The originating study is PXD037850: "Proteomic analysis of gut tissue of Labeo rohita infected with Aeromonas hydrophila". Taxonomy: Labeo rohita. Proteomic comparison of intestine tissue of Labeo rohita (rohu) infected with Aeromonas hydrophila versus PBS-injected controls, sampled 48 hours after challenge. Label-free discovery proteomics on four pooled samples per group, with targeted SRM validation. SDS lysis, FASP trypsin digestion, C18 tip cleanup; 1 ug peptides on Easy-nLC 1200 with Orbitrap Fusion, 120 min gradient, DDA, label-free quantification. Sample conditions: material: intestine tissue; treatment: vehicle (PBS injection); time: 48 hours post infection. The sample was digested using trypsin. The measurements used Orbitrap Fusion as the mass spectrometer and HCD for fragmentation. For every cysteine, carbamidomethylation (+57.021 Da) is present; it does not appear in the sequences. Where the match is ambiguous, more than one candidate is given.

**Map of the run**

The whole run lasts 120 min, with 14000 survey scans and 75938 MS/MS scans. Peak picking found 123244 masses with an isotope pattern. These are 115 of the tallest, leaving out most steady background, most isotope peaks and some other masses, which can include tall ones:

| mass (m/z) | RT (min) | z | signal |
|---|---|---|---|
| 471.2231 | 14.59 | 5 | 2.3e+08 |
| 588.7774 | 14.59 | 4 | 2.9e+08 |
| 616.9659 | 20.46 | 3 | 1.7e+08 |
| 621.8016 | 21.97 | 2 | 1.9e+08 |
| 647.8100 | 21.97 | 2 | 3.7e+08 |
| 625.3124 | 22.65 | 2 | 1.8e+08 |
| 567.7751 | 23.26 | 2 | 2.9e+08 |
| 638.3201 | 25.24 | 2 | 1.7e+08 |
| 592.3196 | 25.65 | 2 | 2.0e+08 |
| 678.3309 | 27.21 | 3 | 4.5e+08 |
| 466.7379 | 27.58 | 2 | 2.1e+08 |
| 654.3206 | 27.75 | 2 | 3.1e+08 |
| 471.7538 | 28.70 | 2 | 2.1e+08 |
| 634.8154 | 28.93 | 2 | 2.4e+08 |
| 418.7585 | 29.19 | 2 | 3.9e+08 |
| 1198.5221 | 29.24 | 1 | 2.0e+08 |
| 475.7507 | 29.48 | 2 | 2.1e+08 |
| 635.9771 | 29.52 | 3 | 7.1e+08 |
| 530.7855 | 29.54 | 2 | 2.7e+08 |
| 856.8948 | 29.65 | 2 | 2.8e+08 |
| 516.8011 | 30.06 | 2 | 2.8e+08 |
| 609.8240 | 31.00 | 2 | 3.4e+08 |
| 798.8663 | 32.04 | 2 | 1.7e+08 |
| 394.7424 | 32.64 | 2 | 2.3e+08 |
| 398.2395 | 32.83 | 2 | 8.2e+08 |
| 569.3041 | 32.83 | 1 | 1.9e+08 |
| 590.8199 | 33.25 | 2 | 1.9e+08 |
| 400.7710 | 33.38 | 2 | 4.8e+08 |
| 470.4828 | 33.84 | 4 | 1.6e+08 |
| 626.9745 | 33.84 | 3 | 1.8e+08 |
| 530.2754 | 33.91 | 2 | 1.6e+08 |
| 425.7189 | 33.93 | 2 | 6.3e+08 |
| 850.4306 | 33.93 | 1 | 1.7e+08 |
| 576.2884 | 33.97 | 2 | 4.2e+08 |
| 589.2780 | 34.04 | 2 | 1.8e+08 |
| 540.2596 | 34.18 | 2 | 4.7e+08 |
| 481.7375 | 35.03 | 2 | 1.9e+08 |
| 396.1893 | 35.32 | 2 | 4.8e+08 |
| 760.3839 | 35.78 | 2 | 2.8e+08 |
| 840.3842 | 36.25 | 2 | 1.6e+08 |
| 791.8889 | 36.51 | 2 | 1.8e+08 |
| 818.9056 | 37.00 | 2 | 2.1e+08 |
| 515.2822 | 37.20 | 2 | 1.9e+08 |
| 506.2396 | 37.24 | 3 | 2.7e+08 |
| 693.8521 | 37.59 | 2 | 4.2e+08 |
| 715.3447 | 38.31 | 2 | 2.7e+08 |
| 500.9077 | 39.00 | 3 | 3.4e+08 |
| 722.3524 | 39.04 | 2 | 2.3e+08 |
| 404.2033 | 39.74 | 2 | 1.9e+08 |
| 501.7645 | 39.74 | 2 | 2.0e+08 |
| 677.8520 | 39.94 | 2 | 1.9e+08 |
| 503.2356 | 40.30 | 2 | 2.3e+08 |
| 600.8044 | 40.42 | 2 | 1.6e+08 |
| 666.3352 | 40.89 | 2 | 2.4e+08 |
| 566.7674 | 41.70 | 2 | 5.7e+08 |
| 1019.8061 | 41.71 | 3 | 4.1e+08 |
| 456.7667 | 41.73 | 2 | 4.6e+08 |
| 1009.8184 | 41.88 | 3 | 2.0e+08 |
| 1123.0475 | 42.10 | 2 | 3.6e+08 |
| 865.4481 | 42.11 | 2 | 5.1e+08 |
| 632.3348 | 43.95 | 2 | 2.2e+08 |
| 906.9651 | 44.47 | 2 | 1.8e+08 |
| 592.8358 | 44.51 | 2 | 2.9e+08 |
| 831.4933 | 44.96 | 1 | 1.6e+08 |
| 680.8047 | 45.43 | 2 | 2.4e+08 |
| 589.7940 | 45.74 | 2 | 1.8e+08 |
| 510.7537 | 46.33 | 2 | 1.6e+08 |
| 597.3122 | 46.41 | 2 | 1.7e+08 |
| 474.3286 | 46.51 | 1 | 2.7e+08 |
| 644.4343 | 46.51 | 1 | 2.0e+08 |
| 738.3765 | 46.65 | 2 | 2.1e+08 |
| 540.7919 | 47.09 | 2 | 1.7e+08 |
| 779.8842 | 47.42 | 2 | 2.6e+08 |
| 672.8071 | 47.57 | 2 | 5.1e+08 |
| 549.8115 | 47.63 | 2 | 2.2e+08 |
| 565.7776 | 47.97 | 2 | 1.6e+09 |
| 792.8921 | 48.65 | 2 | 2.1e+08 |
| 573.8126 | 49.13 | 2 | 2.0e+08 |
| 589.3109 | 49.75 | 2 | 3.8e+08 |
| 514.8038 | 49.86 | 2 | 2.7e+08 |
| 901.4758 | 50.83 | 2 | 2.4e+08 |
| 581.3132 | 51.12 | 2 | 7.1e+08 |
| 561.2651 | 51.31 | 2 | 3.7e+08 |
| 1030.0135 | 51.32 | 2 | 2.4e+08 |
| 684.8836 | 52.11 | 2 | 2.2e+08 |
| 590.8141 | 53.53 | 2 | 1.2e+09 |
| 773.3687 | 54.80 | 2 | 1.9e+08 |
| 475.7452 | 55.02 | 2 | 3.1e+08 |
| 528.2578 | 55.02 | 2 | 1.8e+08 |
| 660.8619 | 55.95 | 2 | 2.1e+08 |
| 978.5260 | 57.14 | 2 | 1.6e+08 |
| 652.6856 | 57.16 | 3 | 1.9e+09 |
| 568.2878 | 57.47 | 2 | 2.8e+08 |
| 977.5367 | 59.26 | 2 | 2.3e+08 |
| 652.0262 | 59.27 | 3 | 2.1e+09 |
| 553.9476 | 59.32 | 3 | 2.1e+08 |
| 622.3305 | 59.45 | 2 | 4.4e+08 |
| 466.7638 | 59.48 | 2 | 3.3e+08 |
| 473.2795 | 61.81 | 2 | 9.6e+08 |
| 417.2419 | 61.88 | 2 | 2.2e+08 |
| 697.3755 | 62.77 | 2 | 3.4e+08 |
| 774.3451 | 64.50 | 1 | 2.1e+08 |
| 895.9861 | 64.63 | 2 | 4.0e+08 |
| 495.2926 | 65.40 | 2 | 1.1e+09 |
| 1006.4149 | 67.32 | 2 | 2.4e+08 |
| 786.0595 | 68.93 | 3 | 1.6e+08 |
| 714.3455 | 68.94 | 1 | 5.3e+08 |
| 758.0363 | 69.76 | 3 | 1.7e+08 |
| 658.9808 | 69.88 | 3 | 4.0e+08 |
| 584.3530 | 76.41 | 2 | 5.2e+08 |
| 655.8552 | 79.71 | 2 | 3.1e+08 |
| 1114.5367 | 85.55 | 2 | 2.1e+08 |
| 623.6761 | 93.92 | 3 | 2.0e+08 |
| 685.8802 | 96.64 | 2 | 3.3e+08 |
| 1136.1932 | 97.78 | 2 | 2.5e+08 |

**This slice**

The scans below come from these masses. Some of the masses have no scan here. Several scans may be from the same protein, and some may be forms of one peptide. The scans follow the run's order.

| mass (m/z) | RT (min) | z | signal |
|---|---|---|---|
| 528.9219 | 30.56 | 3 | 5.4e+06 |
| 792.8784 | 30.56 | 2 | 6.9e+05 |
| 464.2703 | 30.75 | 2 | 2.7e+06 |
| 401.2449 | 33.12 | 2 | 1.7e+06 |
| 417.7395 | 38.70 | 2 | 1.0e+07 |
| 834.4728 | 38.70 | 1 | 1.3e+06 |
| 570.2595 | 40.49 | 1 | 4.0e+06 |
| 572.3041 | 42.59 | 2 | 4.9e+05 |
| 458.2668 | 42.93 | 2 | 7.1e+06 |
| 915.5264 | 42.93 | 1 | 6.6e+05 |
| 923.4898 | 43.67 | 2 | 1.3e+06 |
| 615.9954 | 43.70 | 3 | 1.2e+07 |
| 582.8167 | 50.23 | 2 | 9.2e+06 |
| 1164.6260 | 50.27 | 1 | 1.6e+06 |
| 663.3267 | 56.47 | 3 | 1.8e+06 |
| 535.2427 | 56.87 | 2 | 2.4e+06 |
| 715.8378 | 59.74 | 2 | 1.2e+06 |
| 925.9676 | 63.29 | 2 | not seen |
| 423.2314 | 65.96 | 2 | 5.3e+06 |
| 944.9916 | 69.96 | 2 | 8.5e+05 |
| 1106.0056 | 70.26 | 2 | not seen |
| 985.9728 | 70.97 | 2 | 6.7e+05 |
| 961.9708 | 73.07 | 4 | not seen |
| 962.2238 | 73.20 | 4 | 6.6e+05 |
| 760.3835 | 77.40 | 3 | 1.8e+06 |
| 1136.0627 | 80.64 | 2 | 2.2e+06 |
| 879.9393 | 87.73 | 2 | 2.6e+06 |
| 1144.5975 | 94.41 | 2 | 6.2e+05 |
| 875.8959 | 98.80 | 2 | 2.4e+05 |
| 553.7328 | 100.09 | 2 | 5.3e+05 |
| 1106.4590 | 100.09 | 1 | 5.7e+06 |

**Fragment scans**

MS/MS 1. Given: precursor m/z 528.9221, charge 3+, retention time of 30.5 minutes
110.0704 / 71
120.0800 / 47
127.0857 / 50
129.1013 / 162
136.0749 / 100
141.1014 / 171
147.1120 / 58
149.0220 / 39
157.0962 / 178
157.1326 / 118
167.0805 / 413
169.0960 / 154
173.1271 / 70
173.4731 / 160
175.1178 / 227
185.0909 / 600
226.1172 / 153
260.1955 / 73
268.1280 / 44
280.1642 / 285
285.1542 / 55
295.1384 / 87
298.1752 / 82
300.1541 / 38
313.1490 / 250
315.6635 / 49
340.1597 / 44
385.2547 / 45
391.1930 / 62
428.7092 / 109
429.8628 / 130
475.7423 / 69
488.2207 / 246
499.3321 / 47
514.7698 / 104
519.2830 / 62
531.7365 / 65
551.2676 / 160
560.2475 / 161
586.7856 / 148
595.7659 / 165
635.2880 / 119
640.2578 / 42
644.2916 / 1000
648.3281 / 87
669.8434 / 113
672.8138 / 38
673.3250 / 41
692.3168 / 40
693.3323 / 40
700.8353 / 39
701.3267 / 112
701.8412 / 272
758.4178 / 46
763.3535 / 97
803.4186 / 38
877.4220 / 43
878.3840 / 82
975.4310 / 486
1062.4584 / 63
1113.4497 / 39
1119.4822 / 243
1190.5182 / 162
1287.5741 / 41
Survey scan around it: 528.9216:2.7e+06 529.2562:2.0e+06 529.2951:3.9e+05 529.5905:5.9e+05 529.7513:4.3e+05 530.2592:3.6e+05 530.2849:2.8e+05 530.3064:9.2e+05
Proposed peptides:
1) PSIPAGSPDDEKTDR (0.99)
Annotated peaks: 141.1014 -> int PA-CO, 157.0962 -> a2, 167.0805 -> b2-H2O, 169.0960 -> int PA, 175.1178 -> y1, 185.0909 -> b2, 226.1172 -> int PAG, 280.1642 -> b3-H2O, 298.1752 -> b3, 313.1490 -> int PAGS, 315.6635 -> y5-H2O++, 391.1930 -> y3, 429.8628 -> y12+++, 488.2207 -> y8++, 519.2830 -> y4, 531.7365 -> y9++, 560.2475 -> y10++, 595.7659 -> y11++, 635.2880 -> y12-H2O++, 644.2916 -> y12++, 648.3281 -> y5, 692.3168 -> y13-NH3++, 700.8353 -> y13++, 763.3535 -> y6, 878.3840 -> y7, 975.4310 -> y8, 1062.4584 -> y9, 1119.4822 -> y10, 1190.5182 -> y11, 1287.5741 -> y12

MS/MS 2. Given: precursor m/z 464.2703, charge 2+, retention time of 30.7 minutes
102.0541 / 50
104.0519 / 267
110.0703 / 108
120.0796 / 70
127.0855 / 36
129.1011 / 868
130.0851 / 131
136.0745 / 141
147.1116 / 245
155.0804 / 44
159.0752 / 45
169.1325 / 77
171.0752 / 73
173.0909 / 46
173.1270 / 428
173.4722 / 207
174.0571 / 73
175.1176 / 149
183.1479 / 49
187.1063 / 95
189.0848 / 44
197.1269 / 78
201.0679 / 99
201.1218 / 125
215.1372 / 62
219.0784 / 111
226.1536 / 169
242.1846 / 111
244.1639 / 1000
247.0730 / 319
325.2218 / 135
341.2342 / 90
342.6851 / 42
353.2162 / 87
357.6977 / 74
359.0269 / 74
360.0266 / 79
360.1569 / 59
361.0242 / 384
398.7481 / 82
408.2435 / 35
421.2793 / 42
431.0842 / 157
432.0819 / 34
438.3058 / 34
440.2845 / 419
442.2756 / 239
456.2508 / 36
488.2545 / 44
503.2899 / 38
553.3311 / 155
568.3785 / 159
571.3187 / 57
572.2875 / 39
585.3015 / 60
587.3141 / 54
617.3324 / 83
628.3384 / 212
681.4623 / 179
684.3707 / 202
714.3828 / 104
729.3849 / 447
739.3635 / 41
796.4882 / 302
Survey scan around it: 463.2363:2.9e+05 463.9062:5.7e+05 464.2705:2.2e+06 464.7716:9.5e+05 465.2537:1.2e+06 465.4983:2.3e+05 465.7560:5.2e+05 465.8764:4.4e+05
Proposed peptides:
1) MDLKPVPK (0.99)
Annotated peaks: 104.0519 -> imm. M, 129.1011 -> y1-H2O, 130.0851 -> y1-NH3, 147.1116 -> y1, 219.0784 -> a2, 226.1536 -> y2-H2O, 244.1639 -> y2, 247.0730 -> b2, 325.2218 -> y3-H2O, 341.2342 -> y6++, 342.6851 -> b6++, 360.1569 -> b3, 398.7481 -> y7++, 438.3058 -> int LKPV, 440.2845 -> y4, 488.2545 -> b4, 568.3785 -> y5, 585.3015 -> b5, 681.4623 -> y6, 684.3707 -> b6, 796.4882 -> y7

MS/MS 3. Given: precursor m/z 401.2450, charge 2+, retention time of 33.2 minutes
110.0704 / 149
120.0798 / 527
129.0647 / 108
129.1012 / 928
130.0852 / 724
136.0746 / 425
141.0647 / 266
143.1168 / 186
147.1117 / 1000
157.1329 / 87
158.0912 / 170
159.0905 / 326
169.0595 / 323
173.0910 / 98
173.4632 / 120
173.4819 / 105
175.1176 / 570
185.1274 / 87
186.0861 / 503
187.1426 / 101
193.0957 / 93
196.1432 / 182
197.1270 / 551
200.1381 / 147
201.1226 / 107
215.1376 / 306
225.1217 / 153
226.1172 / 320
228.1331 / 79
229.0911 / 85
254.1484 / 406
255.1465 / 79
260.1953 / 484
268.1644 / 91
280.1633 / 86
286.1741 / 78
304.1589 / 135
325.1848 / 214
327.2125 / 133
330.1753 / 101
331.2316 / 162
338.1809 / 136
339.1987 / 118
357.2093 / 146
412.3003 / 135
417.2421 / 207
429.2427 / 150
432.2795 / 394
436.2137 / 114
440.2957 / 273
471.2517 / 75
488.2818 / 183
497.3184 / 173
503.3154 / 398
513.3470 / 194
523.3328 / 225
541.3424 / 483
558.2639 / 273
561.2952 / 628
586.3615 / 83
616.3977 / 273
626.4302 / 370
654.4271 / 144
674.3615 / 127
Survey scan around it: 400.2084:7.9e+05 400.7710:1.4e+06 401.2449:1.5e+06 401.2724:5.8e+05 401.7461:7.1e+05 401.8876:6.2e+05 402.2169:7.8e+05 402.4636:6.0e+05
Proposed peptides:
1) ANLATAIK (0.99)
Annotated peaks: 129.1012 -> y1-H2O, 130.0852 -> y1-NH3, 147.1117 -> y1, 158.0912 -> a2, 169.0595 -> b2-NH3, 186.0861 -> b2, 260.1953 -> y2, 268.1644 -> int LAT-H2O, 286.1741 -> int LAT, 331.2316 -> y3, 357.2093 -> y7-NH3++, 432.2795 -> y4, 471.2517 -> b5, 503.3154 -> y5, 616.3977 -> y6

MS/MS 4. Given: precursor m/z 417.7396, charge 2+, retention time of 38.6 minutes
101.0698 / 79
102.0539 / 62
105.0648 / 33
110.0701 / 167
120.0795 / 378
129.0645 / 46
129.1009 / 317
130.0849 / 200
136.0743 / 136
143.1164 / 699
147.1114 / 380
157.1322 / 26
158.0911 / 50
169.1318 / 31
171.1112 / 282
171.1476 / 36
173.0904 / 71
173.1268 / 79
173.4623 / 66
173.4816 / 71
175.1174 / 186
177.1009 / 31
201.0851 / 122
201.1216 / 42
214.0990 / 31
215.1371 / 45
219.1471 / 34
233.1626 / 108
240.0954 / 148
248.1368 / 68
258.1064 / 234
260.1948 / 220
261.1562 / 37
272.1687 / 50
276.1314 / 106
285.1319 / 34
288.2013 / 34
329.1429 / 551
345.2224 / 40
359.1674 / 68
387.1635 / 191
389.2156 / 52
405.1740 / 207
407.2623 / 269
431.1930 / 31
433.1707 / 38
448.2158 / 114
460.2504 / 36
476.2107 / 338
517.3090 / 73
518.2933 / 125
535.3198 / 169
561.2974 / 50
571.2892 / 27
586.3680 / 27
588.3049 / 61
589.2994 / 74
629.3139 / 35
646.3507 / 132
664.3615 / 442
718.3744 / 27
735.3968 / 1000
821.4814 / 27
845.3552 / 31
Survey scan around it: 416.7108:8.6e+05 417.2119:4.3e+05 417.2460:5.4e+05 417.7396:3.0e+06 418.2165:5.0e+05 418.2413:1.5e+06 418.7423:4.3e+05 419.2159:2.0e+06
Proposed peptides:
1) VAEQFIK (0.99)
Annotated peaks: 101.0698 -> imm. Q, 102.0539 -> imm. E, 120.0795 -> imm. F, 129.1009 -> y1-H2O, 130.0849 -> y1-NH3, 143.1164 -> a2, 147.1114 -> y1, 171.1112 -> b2, 173.0904 -> int AE-CO, 201.0851 -> int AE, 233.1626 -> int FI-CO, 240.0954 -> int EQ-H2O, 248.1368 -> int QF-CO, 258.1064 -> int EQ, 260.1948 -> y2, 261.1562 -> int FI, 276.1314 -> int QF, 329.1429 -> int AEQ, 387.1635 -> int EQF-H2O, 389.2156 -> int QFI, 405.1740 -> int EQF, 407.2623 -> y3, 476.2107 -> int AEQF, 517.3090 -> y4-H2O, 518.2933 -> y4-NH3, 535.3198 -> y4, 646.3507 -> y5-H2O, 664.3615 -> y5, 718.3744 -> y6-NH3, 735.3968 -> y6

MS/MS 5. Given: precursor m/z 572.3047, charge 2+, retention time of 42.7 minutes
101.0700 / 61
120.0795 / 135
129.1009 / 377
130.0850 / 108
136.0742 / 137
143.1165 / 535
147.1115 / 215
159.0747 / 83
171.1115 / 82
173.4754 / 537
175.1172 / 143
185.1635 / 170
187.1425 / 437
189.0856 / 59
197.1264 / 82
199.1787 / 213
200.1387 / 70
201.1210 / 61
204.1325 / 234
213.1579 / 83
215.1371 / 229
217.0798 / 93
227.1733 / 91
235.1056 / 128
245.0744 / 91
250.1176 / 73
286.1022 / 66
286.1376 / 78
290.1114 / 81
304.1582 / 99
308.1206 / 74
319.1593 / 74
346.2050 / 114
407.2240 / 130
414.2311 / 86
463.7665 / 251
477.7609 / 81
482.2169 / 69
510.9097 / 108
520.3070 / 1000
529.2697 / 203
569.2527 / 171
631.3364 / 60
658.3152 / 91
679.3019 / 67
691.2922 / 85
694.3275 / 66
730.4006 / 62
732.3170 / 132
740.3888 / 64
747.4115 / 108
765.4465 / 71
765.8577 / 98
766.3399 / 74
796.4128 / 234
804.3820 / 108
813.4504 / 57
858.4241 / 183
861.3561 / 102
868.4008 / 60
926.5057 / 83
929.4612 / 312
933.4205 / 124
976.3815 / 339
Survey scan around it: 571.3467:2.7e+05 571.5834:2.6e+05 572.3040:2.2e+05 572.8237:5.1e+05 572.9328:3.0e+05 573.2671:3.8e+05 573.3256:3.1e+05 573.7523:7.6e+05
Proposed peptides:
1) TLASLEPEQR (0.99)
Annotated peaks: 101.0700 -> imm. Q, 175.1172 -> y1, 187.1425 -> a2, 197.1264 -> b2-H2O, 215.1371 -> b2, 529.2697 -> y4, 658.3152 -> y5, 858.4241 -> y7, 929.4612 -> y8

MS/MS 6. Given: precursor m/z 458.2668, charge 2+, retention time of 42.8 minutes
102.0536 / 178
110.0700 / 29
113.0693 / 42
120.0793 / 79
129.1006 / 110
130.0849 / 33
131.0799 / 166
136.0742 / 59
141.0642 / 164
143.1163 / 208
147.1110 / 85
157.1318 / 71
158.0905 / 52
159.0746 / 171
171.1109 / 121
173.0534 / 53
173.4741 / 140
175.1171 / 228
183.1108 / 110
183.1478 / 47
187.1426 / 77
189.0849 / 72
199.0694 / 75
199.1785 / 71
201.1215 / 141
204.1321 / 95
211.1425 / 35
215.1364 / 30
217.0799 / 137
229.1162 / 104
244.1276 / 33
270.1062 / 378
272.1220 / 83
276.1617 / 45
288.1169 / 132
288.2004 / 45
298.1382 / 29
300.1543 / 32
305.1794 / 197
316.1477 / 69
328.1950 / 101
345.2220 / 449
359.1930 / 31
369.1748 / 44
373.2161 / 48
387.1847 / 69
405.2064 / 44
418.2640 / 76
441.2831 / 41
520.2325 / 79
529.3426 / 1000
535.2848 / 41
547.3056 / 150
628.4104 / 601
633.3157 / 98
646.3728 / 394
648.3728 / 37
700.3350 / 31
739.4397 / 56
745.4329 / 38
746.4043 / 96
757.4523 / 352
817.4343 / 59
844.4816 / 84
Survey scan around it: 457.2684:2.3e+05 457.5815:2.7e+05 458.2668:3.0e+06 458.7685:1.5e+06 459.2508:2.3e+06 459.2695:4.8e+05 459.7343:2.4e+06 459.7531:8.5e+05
Proposed peptides:
1) ASEVAIGIR (0.99)
Annotated peaks: 102.0536 -> imm. E, 131.0799 -> a2, 141.0642 -> b2-H2O, 143.1163 -> int VA-CO, 158.0905 -> y1-NH3, 159.0746 -> b2, 171.1109 -> int VA, 175.1171 -> y1, 189.0849 -> int SE-CO, 199.0694 -> int SE-H2O, 201.1215 -> int EV-CO, 217.0799 -> int SE, 229.1162 -> int EV, 270.1062 -> b3-H2O, 288.1169 -> b3, 288.2004 -> y2, 298.1382 -> int SEV-H2O, 300.1543 -> int EVA, 316.1477 -> int SEV, 328.1950 -> y3-NH3, 345.2220 -> y3, 359.1930 -> a4, 369.1748 -> b4-H2O, 387.1847 -> b4, 441.2831 -> y4-NH3, 529.3426 -> y5, 628.4104 -> y6, 739.4397 -> y7-H2O, 757.4523 -> y7, 844.4816 -> y8
Apparently also in the isolation window: DGVVEITGK, 2+, precursor 459.25. Ions: 147.1110 -> y1, 173.0534 -> b2, 204.1321 -> y2, 272.1220 -> b3, 305.1794 -> y3, 418.2640 -> y4, 547.3056 -> y5, 646.3728 -> y6

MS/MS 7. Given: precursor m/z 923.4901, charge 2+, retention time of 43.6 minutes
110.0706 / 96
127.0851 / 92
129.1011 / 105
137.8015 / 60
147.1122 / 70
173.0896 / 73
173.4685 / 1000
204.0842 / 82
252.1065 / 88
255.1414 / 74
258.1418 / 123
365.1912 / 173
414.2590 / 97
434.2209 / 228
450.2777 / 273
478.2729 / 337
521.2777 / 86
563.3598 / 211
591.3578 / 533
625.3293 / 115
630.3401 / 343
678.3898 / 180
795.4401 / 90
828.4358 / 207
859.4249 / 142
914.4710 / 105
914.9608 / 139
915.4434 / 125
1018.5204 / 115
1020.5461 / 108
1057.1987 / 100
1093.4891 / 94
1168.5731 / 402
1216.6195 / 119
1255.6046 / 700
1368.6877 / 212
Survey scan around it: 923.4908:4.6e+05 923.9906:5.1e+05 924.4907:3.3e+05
Proposed peptides:
1) ILNHISPNEPTPVSAEK (0.90)
Annotated peaks: 110.0706 -> imm. H, 129.1011 -> y1-H2O, 147.1122 -> y1, 252.1065 -> int NH, 258.1418 -> y2-H2O, 365.1912 -> int LNH, 434.2209 -> y4, 450.2777 -> a4, 478.2729 -> b4, 563.3598 -> a5, 591.3578 -> b5, 630.3401 -> y6, 678.3898 -> b6, 828.4358 -> y8, 914.4710 -> precursor-H2O++, 914.9608 -> precursor-NH3++, 1018.5204 -> b9, 1168.5731 -> y11, 1216.6195 -> b11, 1255.6046 -> y12, 1368.6877 -> y13

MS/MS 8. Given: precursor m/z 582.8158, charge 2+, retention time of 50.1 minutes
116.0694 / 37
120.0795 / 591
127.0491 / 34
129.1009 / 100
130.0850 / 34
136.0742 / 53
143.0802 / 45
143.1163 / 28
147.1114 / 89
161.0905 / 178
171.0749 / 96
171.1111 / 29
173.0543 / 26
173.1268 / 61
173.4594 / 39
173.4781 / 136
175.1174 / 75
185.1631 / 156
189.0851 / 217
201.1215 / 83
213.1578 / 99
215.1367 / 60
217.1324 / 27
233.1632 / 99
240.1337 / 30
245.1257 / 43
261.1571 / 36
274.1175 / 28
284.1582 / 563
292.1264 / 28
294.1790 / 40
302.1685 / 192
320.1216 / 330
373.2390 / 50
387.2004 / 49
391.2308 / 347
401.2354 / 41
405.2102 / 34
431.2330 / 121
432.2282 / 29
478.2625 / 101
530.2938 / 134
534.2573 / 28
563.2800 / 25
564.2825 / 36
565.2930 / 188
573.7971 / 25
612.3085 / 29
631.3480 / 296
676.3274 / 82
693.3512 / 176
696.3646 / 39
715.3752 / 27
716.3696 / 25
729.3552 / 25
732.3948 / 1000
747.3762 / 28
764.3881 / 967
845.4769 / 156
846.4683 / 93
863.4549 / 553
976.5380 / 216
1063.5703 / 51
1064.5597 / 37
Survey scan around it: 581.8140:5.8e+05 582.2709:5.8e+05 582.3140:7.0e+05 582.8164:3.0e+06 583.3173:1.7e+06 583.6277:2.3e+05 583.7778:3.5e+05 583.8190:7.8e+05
Proposed peptides:
1) TSLVAQSSPFK (0.99)
Annotated peaks: 120.0795 -> imm. F, 129.1009 -> y1-H2O, 130.0850 -> y1-NH3, 143.1163 -> int VA-CO, 147.1114 -> y1, 161.0905 -> a2, 171.0749 -> b2-H2O, 171.1111 -> int VA, 173.1268 -> int SL-CO, 185.1631 -> int LV-CO, 189.0851 -> b2, 201.1215 -> int SL, 213.1578 -> int LV, 217.1324 -> int PF-CO, 245.1257 -> int PF, 284.1582 -> b3-H2O, 294.1790 -> y2, 302.1685 -> b3, 373.2390 -> a4, 391.2308 -> y3, 401.2354 -> b4, 432.2282 -> y8++, 478.2625 -> y4, 565.2930 -> y5, 676.3274 -> y6-NH3, 693.3512 -> y6, 764.3881 -> y7, 863.4549 -> y8, 976.5380 -> y9, 1063.5703 -> y10

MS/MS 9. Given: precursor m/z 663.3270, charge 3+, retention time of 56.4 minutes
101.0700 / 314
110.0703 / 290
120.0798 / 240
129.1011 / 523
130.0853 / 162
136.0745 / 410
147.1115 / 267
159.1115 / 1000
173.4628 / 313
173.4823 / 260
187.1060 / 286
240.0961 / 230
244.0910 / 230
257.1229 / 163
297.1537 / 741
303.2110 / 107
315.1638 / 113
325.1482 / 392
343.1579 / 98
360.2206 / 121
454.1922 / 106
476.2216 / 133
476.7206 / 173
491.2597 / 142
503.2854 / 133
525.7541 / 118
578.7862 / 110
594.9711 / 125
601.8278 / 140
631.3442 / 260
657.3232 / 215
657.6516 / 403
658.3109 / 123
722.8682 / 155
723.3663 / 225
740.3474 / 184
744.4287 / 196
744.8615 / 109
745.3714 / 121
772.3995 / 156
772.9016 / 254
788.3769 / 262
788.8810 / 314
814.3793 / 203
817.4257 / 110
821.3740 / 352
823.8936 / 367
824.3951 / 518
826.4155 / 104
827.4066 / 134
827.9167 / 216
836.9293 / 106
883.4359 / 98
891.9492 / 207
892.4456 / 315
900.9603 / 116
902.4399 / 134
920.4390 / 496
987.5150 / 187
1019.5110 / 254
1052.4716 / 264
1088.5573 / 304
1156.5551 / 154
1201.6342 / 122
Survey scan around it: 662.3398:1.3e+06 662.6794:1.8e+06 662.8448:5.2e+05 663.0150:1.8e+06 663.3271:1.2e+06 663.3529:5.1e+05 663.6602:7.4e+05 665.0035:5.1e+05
Proposed peptides:
1) QGGVASGFQHVVTNDMNVK (0.99)
Annotated peaks: 101.0700 -> a1, 110.0703 -> imm. H, 120.0798 -> imm. F, 129.1011 -> y1-H2O, 130.0853 -> y1-NH3, 147.1115 -> y1, 297.1537 -> int VTN-H2O, 315.1638 -> int VTN, 325.1482 -> b4-NH3, 360.2206 -> y3, 476.2216 -> b10-H2O++, 491.2597 -> y4, 525.7541 -> b11-H2O++, 578.7862 -> y10++, 657.3232 -> precursor-H2O+++, 657.6516 -> precursor-H2O+++ 13C, 740.3474 -> b15-H2O++, 744.8615 -> y13++, 788.3769 -> y14++, 788.8810 -> y14++ 13C, 814.3793 -> b9-H2O, 821.3740 -> y7, 823.8936 -> y15++, 824.3951 -> y15++ 13C, 920.4390 -> y8, 1019.5110 -> y9

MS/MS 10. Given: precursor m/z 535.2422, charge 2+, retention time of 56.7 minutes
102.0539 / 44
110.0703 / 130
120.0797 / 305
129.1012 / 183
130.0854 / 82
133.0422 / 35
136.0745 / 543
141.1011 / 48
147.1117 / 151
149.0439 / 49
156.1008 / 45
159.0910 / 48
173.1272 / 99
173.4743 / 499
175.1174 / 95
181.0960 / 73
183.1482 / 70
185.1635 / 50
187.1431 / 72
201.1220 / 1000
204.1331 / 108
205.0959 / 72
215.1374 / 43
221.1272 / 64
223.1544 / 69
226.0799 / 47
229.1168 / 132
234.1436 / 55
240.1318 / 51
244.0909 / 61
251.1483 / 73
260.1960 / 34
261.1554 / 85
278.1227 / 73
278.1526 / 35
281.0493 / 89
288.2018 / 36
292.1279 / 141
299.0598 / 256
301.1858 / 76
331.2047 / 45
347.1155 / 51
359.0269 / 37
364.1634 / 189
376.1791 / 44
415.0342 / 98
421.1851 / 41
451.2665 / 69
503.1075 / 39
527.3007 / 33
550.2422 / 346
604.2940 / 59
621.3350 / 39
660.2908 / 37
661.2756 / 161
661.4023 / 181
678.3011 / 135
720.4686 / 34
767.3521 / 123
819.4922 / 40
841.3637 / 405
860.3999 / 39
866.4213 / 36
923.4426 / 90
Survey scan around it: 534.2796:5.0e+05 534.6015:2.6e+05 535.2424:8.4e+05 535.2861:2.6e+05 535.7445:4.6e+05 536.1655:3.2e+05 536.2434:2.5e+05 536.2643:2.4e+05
Proposed peptides:
1) DIYQWCGK (0.99)
Annotated peaks: 129.1012 -> y1-H2O, 130.0854 -> y1-NH3, 133.0422 -> imm. C(cam), 136.0745 -> imm. Y, 147.1117 -> y1, 159.0910 -> imm. W, 201.1220 -> a2, 204.1331 -> y2, 229.1168 -> b2, 292.1279 -> int YQ, 347.1155 -> int WC, 364.1634 -> y3, 421.1851 -> y6++, 550.2422 -> y4, 661.2756 -> y5-NH3, 678.3011 -> y5, 841.3637 -> y6
Apparently also in the isolation window: FGVYDIDNK, 2+, precursor 535.76. Ions: 205.0959 -> b2, 261.1554 -> y2, 376.1791 -> y3, 604.2940 -> y5, 767.3521 -> y6, 866.4213 -> y7, 923.4426 -> y8

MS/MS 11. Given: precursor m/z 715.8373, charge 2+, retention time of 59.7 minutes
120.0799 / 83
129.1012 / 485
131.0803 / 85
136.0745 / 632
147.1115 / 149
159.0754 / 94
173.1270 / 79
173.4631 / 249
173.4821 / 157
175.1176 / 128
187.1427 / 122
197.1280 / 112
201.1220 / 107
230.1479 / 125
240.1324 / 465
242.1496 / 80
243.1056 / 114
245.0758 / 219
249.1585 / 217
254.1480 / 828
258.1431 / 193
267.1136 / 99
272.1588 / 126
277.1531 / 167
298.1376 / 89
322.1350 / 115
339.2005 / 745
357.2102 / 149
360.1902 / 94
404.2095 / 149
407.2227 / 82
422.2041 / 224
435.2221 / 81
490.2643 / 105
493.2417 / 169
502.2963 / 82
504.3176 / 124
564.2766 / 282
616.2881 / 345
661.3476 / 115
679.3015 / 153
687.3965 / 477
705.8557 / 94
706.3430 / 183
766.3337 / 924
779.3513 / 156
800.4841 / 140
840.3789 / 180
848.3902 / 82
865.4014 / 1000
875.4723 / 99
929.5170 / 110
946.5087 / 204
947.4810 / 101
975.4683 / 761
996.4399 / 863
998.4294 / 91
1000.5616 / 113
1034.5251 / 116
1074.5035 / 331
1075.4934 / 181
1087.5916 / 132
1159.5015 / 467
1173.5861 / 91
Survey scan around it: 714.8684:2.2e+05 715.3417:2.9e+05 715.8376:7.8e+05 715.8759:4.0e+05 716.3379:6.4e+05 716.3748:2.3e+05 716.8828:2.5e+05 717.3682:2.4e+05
Proposed peptides:
1) GTLYMVSDAAGSMK (0.99)
Annotated peaks: 129.1012 -> y1-H2O, 131.0803 -> a2, 136.0745 -> imm. Y, 147.1115 -> y1, 159.0754 -> b2, 249.1585 -> int LY-CO, 254.1480 -> b3-H2O, 272.1588 -> b3, 277.1531 -> int LY, 407.2227 -> a4, 422.2041 -> y4, 435.2221 -> b4, 493.2417 -> y5, 564.2766 -> y6, 679.3015 -> y7, 766.3337 -> y8, 865.4014 -> y9, 996.4399 -> y10, 1159.5015 -> y11

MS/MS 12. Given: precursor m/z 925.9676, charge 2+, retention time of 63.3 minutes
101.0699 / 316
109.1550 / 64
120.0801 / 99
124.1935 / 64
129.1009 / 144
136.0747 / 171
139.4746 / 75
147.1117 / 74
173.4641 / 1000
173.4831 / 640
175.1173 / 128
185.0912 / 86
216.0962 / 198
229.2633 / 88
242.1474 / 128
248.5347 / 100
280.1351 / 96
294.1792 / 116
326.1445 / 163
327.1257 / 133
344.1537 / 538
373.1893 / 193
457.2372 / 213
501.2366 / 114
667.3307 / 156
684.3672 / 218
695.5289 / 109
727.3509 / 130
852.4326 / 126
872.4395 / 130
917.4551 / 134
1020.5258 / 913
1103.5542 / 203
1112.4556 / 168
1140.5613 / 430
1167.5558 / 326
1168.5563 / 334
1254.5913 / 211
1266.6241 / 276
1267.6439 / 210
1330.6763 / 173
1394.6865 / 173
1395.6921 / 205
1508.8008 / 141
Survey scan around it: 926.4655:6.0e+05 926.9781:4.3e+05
Proposed peptides:
1) NTQIQVM(ox)PAGGETTLFK (0.99)
Annotated peaks: 101.0699 -> imm. Q, 120.0801 -> imm. F, 129.1009 -> y1-H2O, 147.1117 -> y1, 216.0962 -> b2, 294.1792 -> y2, 326.1445 -> b3-H2O, 327.1257 -> b3-NH3, 344.1537 -> b3, 457.2372 -> b4, 667.3307 -> b6-NH3, 684.3672 -> b6, 852.4326 -> y8, 917.4551 -> precursor-NH3++, 1020.5258 -> y10, 1167.5558 -> y11, 1168.5563 -> y11 13C, 1266.6241 -> y12, 1394.6865 -> y13, 1395.6921 -> y13 13C

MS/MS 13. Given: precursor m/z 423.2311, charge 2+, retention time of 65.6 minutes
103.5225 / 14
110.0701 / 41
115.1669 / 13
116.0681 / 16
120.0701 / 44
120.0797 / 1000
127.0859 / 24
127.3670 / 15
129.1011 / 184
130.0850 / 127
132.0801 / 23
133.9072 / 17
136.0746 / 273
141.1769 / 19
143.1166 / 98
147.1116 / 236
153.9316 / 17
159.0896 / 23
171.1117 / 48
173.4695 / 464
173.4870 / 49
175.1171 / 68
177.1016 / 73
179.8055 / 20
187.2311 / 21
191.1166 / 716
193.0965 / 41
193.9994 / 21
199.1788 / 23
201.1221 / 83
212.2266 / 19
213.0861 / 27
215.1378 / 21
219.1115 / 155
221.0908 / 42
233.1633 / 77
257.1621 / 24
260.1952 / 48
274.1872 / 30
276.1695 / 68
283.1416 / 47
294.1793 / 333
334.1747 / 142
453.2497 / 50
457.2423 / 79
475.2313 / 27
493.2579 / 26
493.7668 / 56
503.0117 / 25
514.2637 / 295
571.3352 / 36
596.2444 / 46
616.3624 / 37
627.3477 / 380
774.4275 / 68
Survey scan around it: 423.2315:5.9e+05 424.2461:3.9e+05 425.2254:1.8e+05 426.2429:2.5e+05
Proposed peptides:
1) AFLGYFK (0.99)
Annotated peaks: 120.0797 -> imm. F, 129.1011 -> y1-H2O, 130.0850 -> y1-NH3, 136.0746 -> imm. Y, 143.1166 -> int LG-CO, 147.1116 -> y1, 171.1117 -> int LG, 191.1166 -> a2, 193.0965 -> int GY-CO, 219.1115 -> b2, 221.0908 -> int GY, 276.1695 -> y2-H2O, 294.1793 -> y2, 334.1747 -> int LGY, 457.2423 -> y3, 514.2637 -> y4, 627.3477 -> y5

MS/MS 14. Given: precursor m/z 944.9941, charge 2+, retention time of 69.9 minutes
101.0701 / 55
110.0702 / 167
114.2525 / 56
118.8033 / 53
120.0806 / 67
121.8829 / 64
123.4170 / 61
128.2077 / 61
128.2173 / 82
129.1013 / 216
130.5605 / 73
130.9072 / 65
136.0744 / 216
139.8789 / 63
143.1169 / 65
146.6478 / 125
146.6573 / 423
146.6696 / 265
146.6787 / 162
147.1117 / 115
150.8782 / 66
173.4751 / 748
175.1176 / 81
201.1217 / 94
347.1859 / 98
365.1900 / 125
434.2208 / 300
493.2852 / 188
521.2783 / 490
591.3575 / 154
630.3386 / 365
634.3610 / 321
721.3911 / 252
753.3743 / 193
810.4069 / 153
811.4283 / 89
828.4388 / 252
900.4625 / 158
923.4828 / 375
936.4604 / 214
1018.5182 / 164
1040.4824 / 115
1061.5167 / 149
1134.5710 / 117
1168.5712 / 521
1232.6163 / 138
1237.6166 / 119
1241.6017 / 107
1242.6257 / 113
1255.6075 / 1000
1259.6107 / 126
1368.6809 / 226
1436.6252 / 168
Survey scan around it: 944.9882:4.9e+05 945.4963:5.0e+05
Proposed peptides:
1) (carb)-ILNHISPNEPTPVSAEK (0.45)
Annotated peaks: 110.0702 -> imm. H, 129.1013 -> a1, 147.1117 -> y1, 201.1217 -> int IS, 347.1859 -> y3, 365.1900 -> int LNH, 434.2208 -> y4, 493.2852 -> a4, 521.2783 -> b4, 630.3386 -> y6, 634.3610 -> b5, 721.3911 -> b6, 753.3743 -> y14++, 828.4388 -> y8, 936.4604 -> precursor-NH3++, 1061.5167 -> b9, 1168.5712 -> y11, 1241.6017 -> b11-H2O, 1255.6075 -> y12, 1259.6107 -> b11, 1368.6809 -> y13

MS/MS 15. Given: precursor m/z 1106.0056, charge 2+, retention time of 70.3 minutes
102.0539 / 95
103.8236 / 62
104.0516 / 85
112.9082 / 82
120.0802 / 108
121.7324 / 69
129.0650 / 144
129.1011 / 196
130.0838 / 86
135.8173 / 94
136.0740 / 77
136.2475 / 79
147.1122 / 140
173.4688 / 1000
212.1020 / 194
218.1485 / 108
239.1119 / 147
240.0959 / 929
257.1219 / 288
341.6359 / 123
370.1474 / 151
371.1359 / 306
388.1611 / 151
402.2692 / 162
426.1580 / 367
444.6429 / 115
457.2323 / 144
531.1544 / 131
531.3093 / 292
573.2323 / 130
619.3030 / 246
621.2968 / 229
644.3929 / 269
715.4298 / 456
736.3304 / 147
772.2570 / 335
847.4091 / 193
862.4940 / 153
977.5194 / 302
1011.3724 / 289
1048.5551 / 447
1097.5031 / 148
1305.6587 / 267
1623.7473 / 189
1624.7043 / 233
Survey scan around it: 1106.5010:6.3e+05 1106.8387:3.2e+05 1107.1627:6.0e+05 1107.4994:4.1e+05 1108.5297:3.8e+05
Proposed peptides:
1) QQMLSPNECYILDNGVDSK (0.90)
Annotated peaks: 102.0539 -> imm. E, 104.0516 -> imm. M, 129.1011 -> y1-H2O, 130.0838 -> y1-NH3, 136.0740 -> imm. Y, 147.1122 -> y1, 239.1119 -> b2-H2O, 240.0959 -> b2-NH3, 257.1219 -> b2, 370.1474 -> b3-H2O, 371.1359 -> b3-NH3, 388.1611 -> b3, 619.3030 -> y6, 847.4091 -> y8, 1097.5031 -> precursor-NH3++, 1623.7473 -> y14

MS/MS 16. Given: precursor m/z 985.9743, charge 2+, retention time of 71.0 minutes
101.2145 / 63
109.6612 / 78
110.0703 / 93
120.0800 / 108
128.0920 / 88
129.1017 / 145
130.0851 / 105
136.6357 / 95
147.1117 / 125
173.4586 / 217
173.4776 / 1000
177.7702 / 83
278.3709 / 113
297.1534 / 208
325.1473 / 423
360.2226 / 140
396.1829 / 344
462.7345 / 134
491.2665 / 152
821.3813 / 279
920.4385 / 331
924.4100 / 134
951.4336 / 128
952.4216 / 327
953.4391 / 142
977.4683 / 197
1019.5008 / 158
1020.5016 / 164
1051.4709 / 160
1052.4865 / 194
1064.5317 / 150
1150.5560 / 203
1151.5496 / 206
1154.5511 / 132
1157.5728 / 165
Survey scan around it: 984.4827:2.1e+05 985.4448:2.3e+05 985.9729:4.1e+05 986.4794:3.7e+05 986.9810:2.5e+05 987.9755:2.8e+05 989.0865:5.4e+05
Against scan 9, this peptide measures about 17.03 Da lighter. Recurring here: scan 9's y1, y3, y4, y7, y8 and y9.
Proposed peptides:
1) (pyro)-QGGVASGFQHVVTNDMNVK (0.90)
Annotated peaks: 110.0703 -> imm. H, 120.0800 -> imm. F, 129.1017 -> y1-H2O, 130.0851 -> y1-NH3, 147.1117 -> y1, 297.1534 -> a4, 325.1473 -> b4, 360.2226 -> y3, 396.1829 -> b5, 491.2665 -> y4, 821.3813 -> y7, 920.4385 -> y8, 952.4216 -> b10, 977.4683 -> precursor-NH3++, 1019.5008 -> y9, 1020.5016 -> y9 13C, 1051.4709 -> b11, 1150.5560 -> b12, 1151.5496 -> b12 13C

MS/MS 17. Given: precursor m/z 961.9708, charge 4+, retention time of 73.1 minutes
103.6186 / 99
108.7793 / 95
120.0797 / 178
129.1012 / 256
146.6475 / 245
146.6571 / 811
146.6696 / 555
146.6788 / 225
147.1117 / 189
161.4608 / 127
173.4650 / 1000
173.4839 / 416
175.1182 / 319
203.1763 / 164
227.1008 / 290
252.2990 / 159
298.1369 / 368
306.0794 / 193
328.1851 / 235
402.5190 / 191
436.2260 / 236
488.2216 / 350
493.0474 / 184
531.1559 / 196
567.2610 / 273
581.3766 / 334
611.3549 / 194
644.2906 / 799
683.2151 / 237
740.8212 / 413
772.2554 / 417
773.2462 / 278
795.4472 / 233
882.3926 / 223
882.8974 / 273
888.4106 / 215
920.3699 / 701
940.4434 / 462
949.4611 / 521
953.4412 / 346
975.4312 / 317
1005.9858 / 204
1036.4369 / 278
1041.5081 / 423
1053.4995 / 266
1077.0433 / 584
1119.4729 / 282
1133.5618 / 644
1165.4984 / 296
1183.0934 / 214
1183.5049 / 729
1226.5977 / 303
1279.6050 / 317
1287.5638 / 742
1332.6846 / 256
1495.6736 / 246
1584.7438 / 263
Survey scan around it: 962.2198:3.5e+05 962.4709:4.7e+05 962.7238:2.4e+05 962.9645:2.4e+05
Against scan 1, this peptide measures about 2260.11 Da heavier. Shared peaks include scan 1's y1, y8, y8++, y10, y12 and y12++.
Proposed peptides:
1) ANIHMVEDGSEPEAVLAALGQKPSIPAGSPDDEKTDR (0.90)
Annotated peaks: 175.1182 -> y1, 298.1369 -> int PEA, 436.2260 -> b4, 488.2216 -> y8++, 567.2610 -> b5, 644.2906 -> y12++, 740.8212 -> b14++, 940.4434 -> y18-H2O++, 949.4611 -> y18++, 975.4312 -> y8, 1005.9858 -> y19++, 1036.4369 -> b10-H2O, 1041.5081 -> y20++, 1077.0433 -> y21++, 1119.4729 -> y10, 1133.5618 -> y22++, 1165.4984 -> b11-H2O, 1183.0934 -> y23++, 1183.5049 -> b11, 1287.5638 -> y12, 1584.7438 -> y15

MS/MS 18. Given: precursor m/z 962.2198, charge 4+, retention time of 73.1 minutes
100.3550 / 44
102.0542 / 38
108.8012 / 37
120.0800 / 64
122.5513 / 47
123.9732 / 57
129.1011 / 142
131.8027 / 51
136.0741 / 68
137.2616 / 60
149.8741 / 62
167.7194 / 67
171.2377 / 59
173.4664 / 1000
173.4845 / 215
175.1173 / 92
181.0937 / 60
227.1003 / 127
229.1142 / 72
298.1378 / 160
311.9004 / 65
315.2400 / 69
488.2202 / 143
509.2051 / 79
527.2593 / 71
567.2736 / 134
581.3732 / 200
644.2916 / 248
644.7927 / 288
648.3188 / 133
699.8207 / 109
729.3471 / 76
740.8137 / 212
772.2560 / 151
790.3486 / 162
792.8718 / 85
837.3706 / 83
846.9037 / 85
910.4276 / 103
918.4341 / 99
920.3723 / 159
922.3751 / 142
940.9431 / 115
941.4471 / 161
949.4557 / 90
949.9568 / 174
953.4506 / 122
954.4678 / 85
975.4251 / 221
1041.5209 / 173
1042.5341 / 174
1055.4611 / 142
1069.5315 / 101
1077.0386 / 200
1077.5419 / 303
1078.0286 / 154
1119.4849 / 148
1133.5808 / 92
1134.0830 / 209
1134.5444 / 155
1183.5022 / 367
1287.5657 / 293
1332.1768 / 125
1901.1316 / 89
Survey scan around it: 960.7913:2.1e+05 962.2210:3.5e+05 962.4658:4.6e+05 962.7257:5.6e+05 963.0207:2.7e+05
Proposed peptides:
1) ANIHMVEDGSEPEAVLAALGQKPSIPAGSPDDEKTDR selected as M+1 (0.75)
2) ANIHMVEDGSEPEAVLAALGQ(deam)KPSIPAGSPDDEKTDR (0.05)
The 1 Da shift has two readings: isotope or deamidation.
Annotated peaks for the leading candidate: 102.0542 -> imm. E, 175.1173 -> y1, 298.1378 -> int PEA, 488.2202 -> y8++, 567.2736 -> b5, 644.2916 -> y12++, 644.7927 -> y12++ 13C, 648.3188 -> y5, 740.8137 -> b14++, 790.3486 -> b15++, 792.8718 -> y15++, 846.9037 -> b16++, 940.9431 -> y18-NH3++, 941.4471 -> y18-NH3++ 13C, 949.4557 -> y18++, 949.9568 -> y18++ 13C, 975.4251 -> y8, 1041.5209 -> y20++, 1077.0386 -> y21++, 1077.5419 -> y21++ 13C, 1119.4849 -> y10, 1133.5808 -> y22++, 1134.0830 -> y22++ 13C, 1183.5022 -> b11, 1287.5657 -> y12

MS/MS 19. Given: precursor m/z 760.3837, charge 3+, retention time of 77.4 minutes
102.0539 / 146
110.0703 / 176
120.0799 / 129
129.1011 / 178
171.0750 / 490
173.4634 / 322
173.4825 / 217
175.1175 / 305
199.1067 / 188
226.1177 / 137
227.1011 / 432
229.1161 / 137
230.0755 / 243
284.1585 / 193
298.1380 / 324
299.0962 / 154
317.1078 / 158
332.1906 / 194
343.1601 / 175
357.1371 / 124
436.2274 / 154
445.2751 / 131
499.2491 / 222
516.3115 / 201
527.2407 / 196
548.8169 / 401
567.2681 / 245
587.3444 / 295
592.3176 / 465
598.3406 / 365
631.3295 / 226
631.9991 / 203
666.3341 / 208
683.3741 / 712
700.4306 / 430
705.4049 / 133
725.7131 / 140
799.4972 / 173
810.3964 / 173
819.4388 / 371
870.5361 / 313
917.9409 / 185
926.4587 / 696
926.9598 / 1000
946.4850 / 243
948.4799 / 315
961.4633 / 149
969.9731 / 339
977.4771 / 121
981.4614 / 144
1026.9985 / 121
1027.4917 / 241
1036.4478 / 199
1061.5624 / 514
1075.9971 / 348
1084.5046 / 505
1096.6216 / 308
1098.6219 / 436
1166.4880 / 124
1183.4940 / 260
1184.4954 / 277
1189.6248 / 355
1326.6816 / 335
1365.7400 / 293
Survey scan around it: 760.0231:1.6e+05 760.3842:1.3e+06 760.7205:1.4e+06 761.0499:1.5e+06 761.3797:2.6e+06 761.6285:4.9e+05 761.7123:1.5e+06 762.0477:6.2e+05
Compared with scan 17, this peptide measures about 1565.72 Da lighter. The peaks in common include that scan's b4, b5 and b11.
Proposed peptides:
1) ANIHMVEDGSEPEAVLAALGQK (0.99)
Annotated peaks: 102.0539 -> imm. E, 110.0703 -> imm. H, 129.1011 -> y1-H2O, 298.1380 -> int PEA, 332.1906 -> y3, 436.2274 -> b4, 445.2751 -> y4, 516.3115 -> y5, 548.8169 -> y11++, 567.2681 -> b5, 587.3444 -> y6, 666.3341 -> b6, 700.4306 -> y7, 799.4972 -> y8, 870.5361 -> y9, 917.9409 -> b18++, 1036.4478 -> b10-H2O, 1096.6216 -> y11, 1183.4940 -> b11, 1184.4954 -> b11 13C

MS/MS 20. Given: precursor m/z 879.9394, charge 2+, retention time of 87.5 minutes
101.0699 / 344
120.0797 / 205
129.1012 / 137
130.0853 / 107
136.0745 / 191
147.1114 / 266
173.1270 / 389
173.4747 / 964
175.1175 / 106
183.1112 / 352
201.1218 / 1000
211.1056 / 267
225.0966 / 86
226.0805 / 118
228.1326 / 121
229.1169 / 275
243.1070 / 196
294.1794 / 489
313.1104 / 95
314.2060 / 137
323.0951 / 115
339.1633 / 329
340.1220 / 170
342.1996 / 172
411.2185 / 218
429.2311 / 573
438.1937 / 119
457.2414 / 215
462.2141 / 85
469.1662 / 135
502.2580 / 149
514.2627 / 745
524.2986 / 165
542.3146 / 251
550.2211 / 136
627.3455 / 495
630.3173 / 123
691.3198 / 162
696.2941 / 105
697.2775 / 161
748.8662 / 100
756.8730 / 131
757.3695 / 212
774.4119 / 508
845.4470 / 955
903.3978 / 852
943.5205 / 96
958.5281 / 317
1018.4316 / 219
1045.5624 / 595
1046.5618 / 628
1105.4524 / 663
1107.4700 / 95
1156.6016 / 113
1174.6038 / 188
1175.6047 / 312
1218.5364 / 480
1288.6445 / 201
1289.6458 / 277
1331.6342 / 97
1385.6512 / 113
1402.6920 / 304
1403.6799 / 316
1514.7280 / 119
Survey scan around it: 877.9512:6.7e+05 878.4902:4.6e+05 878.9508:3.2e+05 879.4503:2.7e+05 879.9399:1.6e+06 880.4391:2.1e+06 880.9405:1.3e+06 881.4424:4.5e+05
Relative to scan 13, this peptide measures about 913.42 Da heavier. Shared peaks include that scan's y1, y2, y3, y4 and y5.
Proposed peptides:
1) EVQNNESIAFLGYFK (0.99)
Annotated peaks: 101.0699 -> imm. Q, 120.0797 -> imm. F, 129.1012 -> y1-H2O, 130.0853 -> y1-NH3, 136.0745 -> imm. Y, 147.1114 -> y1, 201.1218 -> a2, 211.1056 -> b2-H2O, 228.1326 -> int VQ, 229.1169 -> b2, 243.1070 -> int QN, 294.1794 -> y2, 339.1633 -> b3-H2O, 457.2414 -> y3, 514.2627 -> y4, 627.3455 -> y5, 696.2941 -> b6-H2O, 697.2775 -> b6-NH3, 756.8730 -> y13-H2O++, 757.3695 -> y13-NH3++, 774.4119 -> y6, 845.4470 -> y7, 958.5281 -> y8, 1045.5624 -> y9, 1046.5618 -> y9 13C, 1156.6016 -> y10-H2O, 1174.6038 -> y10, 1288.6445 -> y11, 1289.6458 -> y11 13C, 1385.6512 -> y12-NH3, 1402.6920 -> y12

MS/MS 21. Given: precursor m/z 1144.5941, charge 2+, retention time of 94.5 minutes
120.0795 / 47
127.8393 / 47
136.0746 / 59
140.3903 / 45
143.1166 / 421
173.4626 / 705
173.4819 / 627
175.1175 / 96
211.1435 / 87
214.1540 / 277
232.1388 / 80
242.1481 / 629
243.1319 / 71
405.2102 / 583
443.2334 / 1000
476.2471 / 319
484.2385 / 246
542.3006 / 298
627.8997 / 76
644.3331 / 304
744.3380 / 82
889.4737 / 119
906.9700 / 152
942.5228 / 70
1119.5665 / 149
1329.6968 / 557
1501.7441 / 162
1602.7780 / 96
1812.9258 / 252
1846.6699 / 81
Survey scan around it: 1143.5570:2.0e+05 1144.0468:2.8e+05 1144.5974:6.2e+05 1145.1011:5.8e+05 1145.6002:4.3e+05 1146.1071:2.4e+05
Proposed peptides: unidentified

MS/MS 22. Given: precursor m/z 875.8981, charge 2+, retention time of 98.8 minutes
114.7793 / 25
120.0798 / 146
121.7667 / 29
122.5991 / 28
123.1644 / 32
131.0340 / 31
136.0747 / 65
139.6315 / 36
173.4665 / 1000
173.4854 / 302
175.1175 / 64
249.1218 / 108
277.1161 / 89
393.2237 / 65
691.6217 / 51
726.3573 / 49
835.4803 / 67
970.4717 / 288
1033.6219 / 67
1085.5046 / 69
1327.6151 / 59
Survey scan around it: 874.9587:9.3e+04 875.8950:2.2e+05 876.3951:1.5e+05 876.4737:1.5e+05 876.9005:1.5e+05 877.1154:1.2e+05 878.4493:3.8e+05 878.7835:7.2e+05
Proposed peptides:
1) EFFGGQDPFADFFAR (0.99)
Annotated peaks: 120.0798 -> imm. F, 175.1175 -> y1, 249.1218 -> a2, 277.1161 -> b2, 393.2237 -> y3, 726.3573 -> y6, 970.4717 -> y8, 1085.5046 -> y9, 1327.6151 -> y12

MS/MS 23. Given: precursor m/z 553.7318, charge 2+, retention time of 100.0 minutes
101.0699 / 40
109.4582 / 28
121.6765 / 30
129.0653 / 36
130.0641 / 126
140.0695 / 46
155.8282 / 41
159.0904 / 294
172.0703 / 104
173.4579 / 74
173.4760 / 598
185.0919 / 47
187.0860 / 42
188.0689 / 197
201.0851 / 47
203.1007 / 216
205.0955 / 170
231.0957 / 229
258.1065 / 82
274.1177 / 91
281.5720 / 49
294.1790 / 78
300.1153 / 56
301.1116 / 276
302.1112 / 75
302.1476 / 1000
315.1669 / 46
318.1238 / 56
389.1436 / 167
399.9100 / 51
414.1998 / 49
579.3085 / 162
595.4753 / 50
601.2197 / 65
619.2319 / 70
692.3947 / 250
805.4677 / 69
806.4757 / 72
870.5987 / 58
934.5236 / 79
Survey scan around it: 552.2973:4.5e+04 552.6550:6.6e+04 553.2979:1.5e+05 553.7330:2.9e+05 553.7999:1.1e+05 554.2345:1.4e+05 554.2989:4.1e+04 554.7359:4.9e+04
Proposed peptides:
1) TESWDWPW (0.99)
Annotated peaks: 159.0904 -> imm. W, 187.0860 -> y1-H2O, 203.1007 -> a2, 205.0955 -> y1, 231.0957 -> b2, 274.1177 -> int SW, 300.1153 -> b3-H2O, 302.1112 -> int WD, 302.1476 -> y2, 318.1238 -> b3, 389.1436 -> int SWD, 601.2197 -> b5-H2O, 619.2319 -> b5

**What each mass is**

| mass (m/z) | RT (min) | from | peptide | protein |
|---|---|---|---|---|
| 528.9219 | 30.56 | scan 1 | PSIPAGSPDDEKTDR | Macrophage-capping protein (A0A498LLC5) |
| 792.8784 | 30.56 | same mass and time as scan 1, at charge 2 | PSIPAGSPDDEKTDR | Macrophage-capping protein (A0A498LLC5) |
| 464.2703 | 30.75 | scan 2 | MDLKPVPK | Macrophage-capping protein (A0A498LLC5) |
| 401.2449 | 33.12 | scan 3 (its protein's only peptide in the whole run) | ANLATAIK | Mamu class II histocompatibility DR alpha chain-like protein (A0A498LQL8) (rests on one peptide) |
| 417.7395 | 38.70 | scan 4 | VAEQFIK | Macrophage-capping protein (A0A498LLC5) |
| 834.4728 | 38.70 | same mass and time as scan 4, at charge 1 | VAEQFIK | Macrophage-capping protein (A0A498LLC5) |
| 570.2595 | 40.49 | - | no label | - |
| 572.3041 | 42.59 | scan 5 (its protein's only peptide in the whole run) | TLASLEPEQR | Delta-1-pyrroline-5-carboxylate synthase (A0A498LMW6) (rests on one peptide) |
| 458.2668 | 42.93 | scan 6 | ASEVAIGIR | Macrophage-capping protein (A0A498LLC5) |
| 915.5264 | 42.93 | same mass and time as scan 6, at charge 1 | ASEVAIGIR | Macrophage-capping protein (A0A498LLC5) |
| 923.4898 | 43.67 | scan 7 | ILNHISPNEPTPVSAEK | ATP8 |
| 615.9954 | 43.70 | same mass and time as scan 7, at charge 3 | ILNHISPNEPTPVSAEK | ATP8 |
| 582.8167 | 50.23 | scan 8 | TSLVAQSSPFK | Macrophage-capping protein (A0A498LLC5) |
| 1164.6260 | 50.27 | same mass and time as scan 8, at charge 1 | TSLVAQSSPFK | Macrophage-capping protein (A0A498LLC5) |
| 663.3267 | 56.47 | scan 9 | QGGVASGFQHVVTNDMNVK | Macrophage-capping protein (A0A498LLC5) |
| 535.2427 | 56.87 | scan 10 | DIYQWCGK | Macrophage-capping protein (A0A498LLC5) |
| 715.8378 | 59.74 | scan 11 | GTLYMVSDAAGSMK | Macrophage-capping protein (A0A498LLC5) |
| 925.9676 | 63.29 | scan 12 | NTQIQVM(ox)PAGGETTLFK | Macrophage-capping protein (A0A498LLC5) |
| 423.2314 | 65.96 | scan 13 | AFLGYFK | Macrophage-capping protein (A0A498LLC5) |
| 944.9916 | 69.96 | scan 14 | (carb)-ILNHISPNEPTPVSAEK (only a guess) | ATP8, if the peptide is right |
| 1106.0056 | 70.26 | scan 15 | QQMLSPNECYILDNGVDSK | Macrophage-capping protein (A0A498LLC5) |
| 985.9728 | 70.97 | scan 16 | (pyro)-QGGVASGFQHVVTNDMNVK | Macrophage-capping protein (A0A498LLC5) |
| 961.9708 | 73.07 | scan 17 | ANIHMVEDGSEPEAVLAALGQKPSIPAGSPDDEKTDR | Macrophage-capping protein (A0A498LLC5) |
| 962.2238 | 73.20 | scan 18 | ANIHMVEDGSEPEAVLAALGQKPSIPAGSPDDEKTDR selected as M+1 (uncertain) | Macrophage-capping protein (A0A498LLC5), if the peptide is right |
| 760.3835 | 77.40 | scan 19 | ANIHMVEDGSEPEAVLAALGQK | Macrophage-capping protein (A0A498LLC5) |
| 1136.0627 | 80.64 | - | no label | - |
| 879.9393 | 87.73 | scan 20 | EVQNNESIAFLGYFK | Macrophage-capping protein (A0A498LLC5) |
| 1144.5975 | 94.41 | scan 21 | no label | - |
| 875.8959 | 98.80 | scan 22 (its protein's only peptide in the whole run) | EFFGGQDPFADFFAR | J domain-containing protein (A0ABQ8N0G8) (rests on one peptide) |
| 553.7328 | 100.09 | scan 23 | TESWDWPW | ATP8 |
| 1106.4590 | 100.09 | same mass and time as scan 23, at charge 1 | TESWDWPW | ATP8 |

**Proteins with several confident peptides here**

- Scans 1, 2, 4, 6, 8, 9, 10, 11, 12, 13, 15, 16, 17, 19 and 20: 14 peptides of Macrophage-capping protein (ROHU_011763, A0A498LLC5). These scans cover residues 155-162, 223-237, 244-262, 298-305, 315-323, 331-367, 373-416, 436-442 and 449-465 of its 854 residues. Scan 18 may belong here too.
- Scans 7 and 23: 2 peptides of ATP synthase complex subunit 8 (ATP8, A0A023WBZ8). These scans cover residues 28-44 and 47-54 of its 54 residues. Scan 14 may belong here too.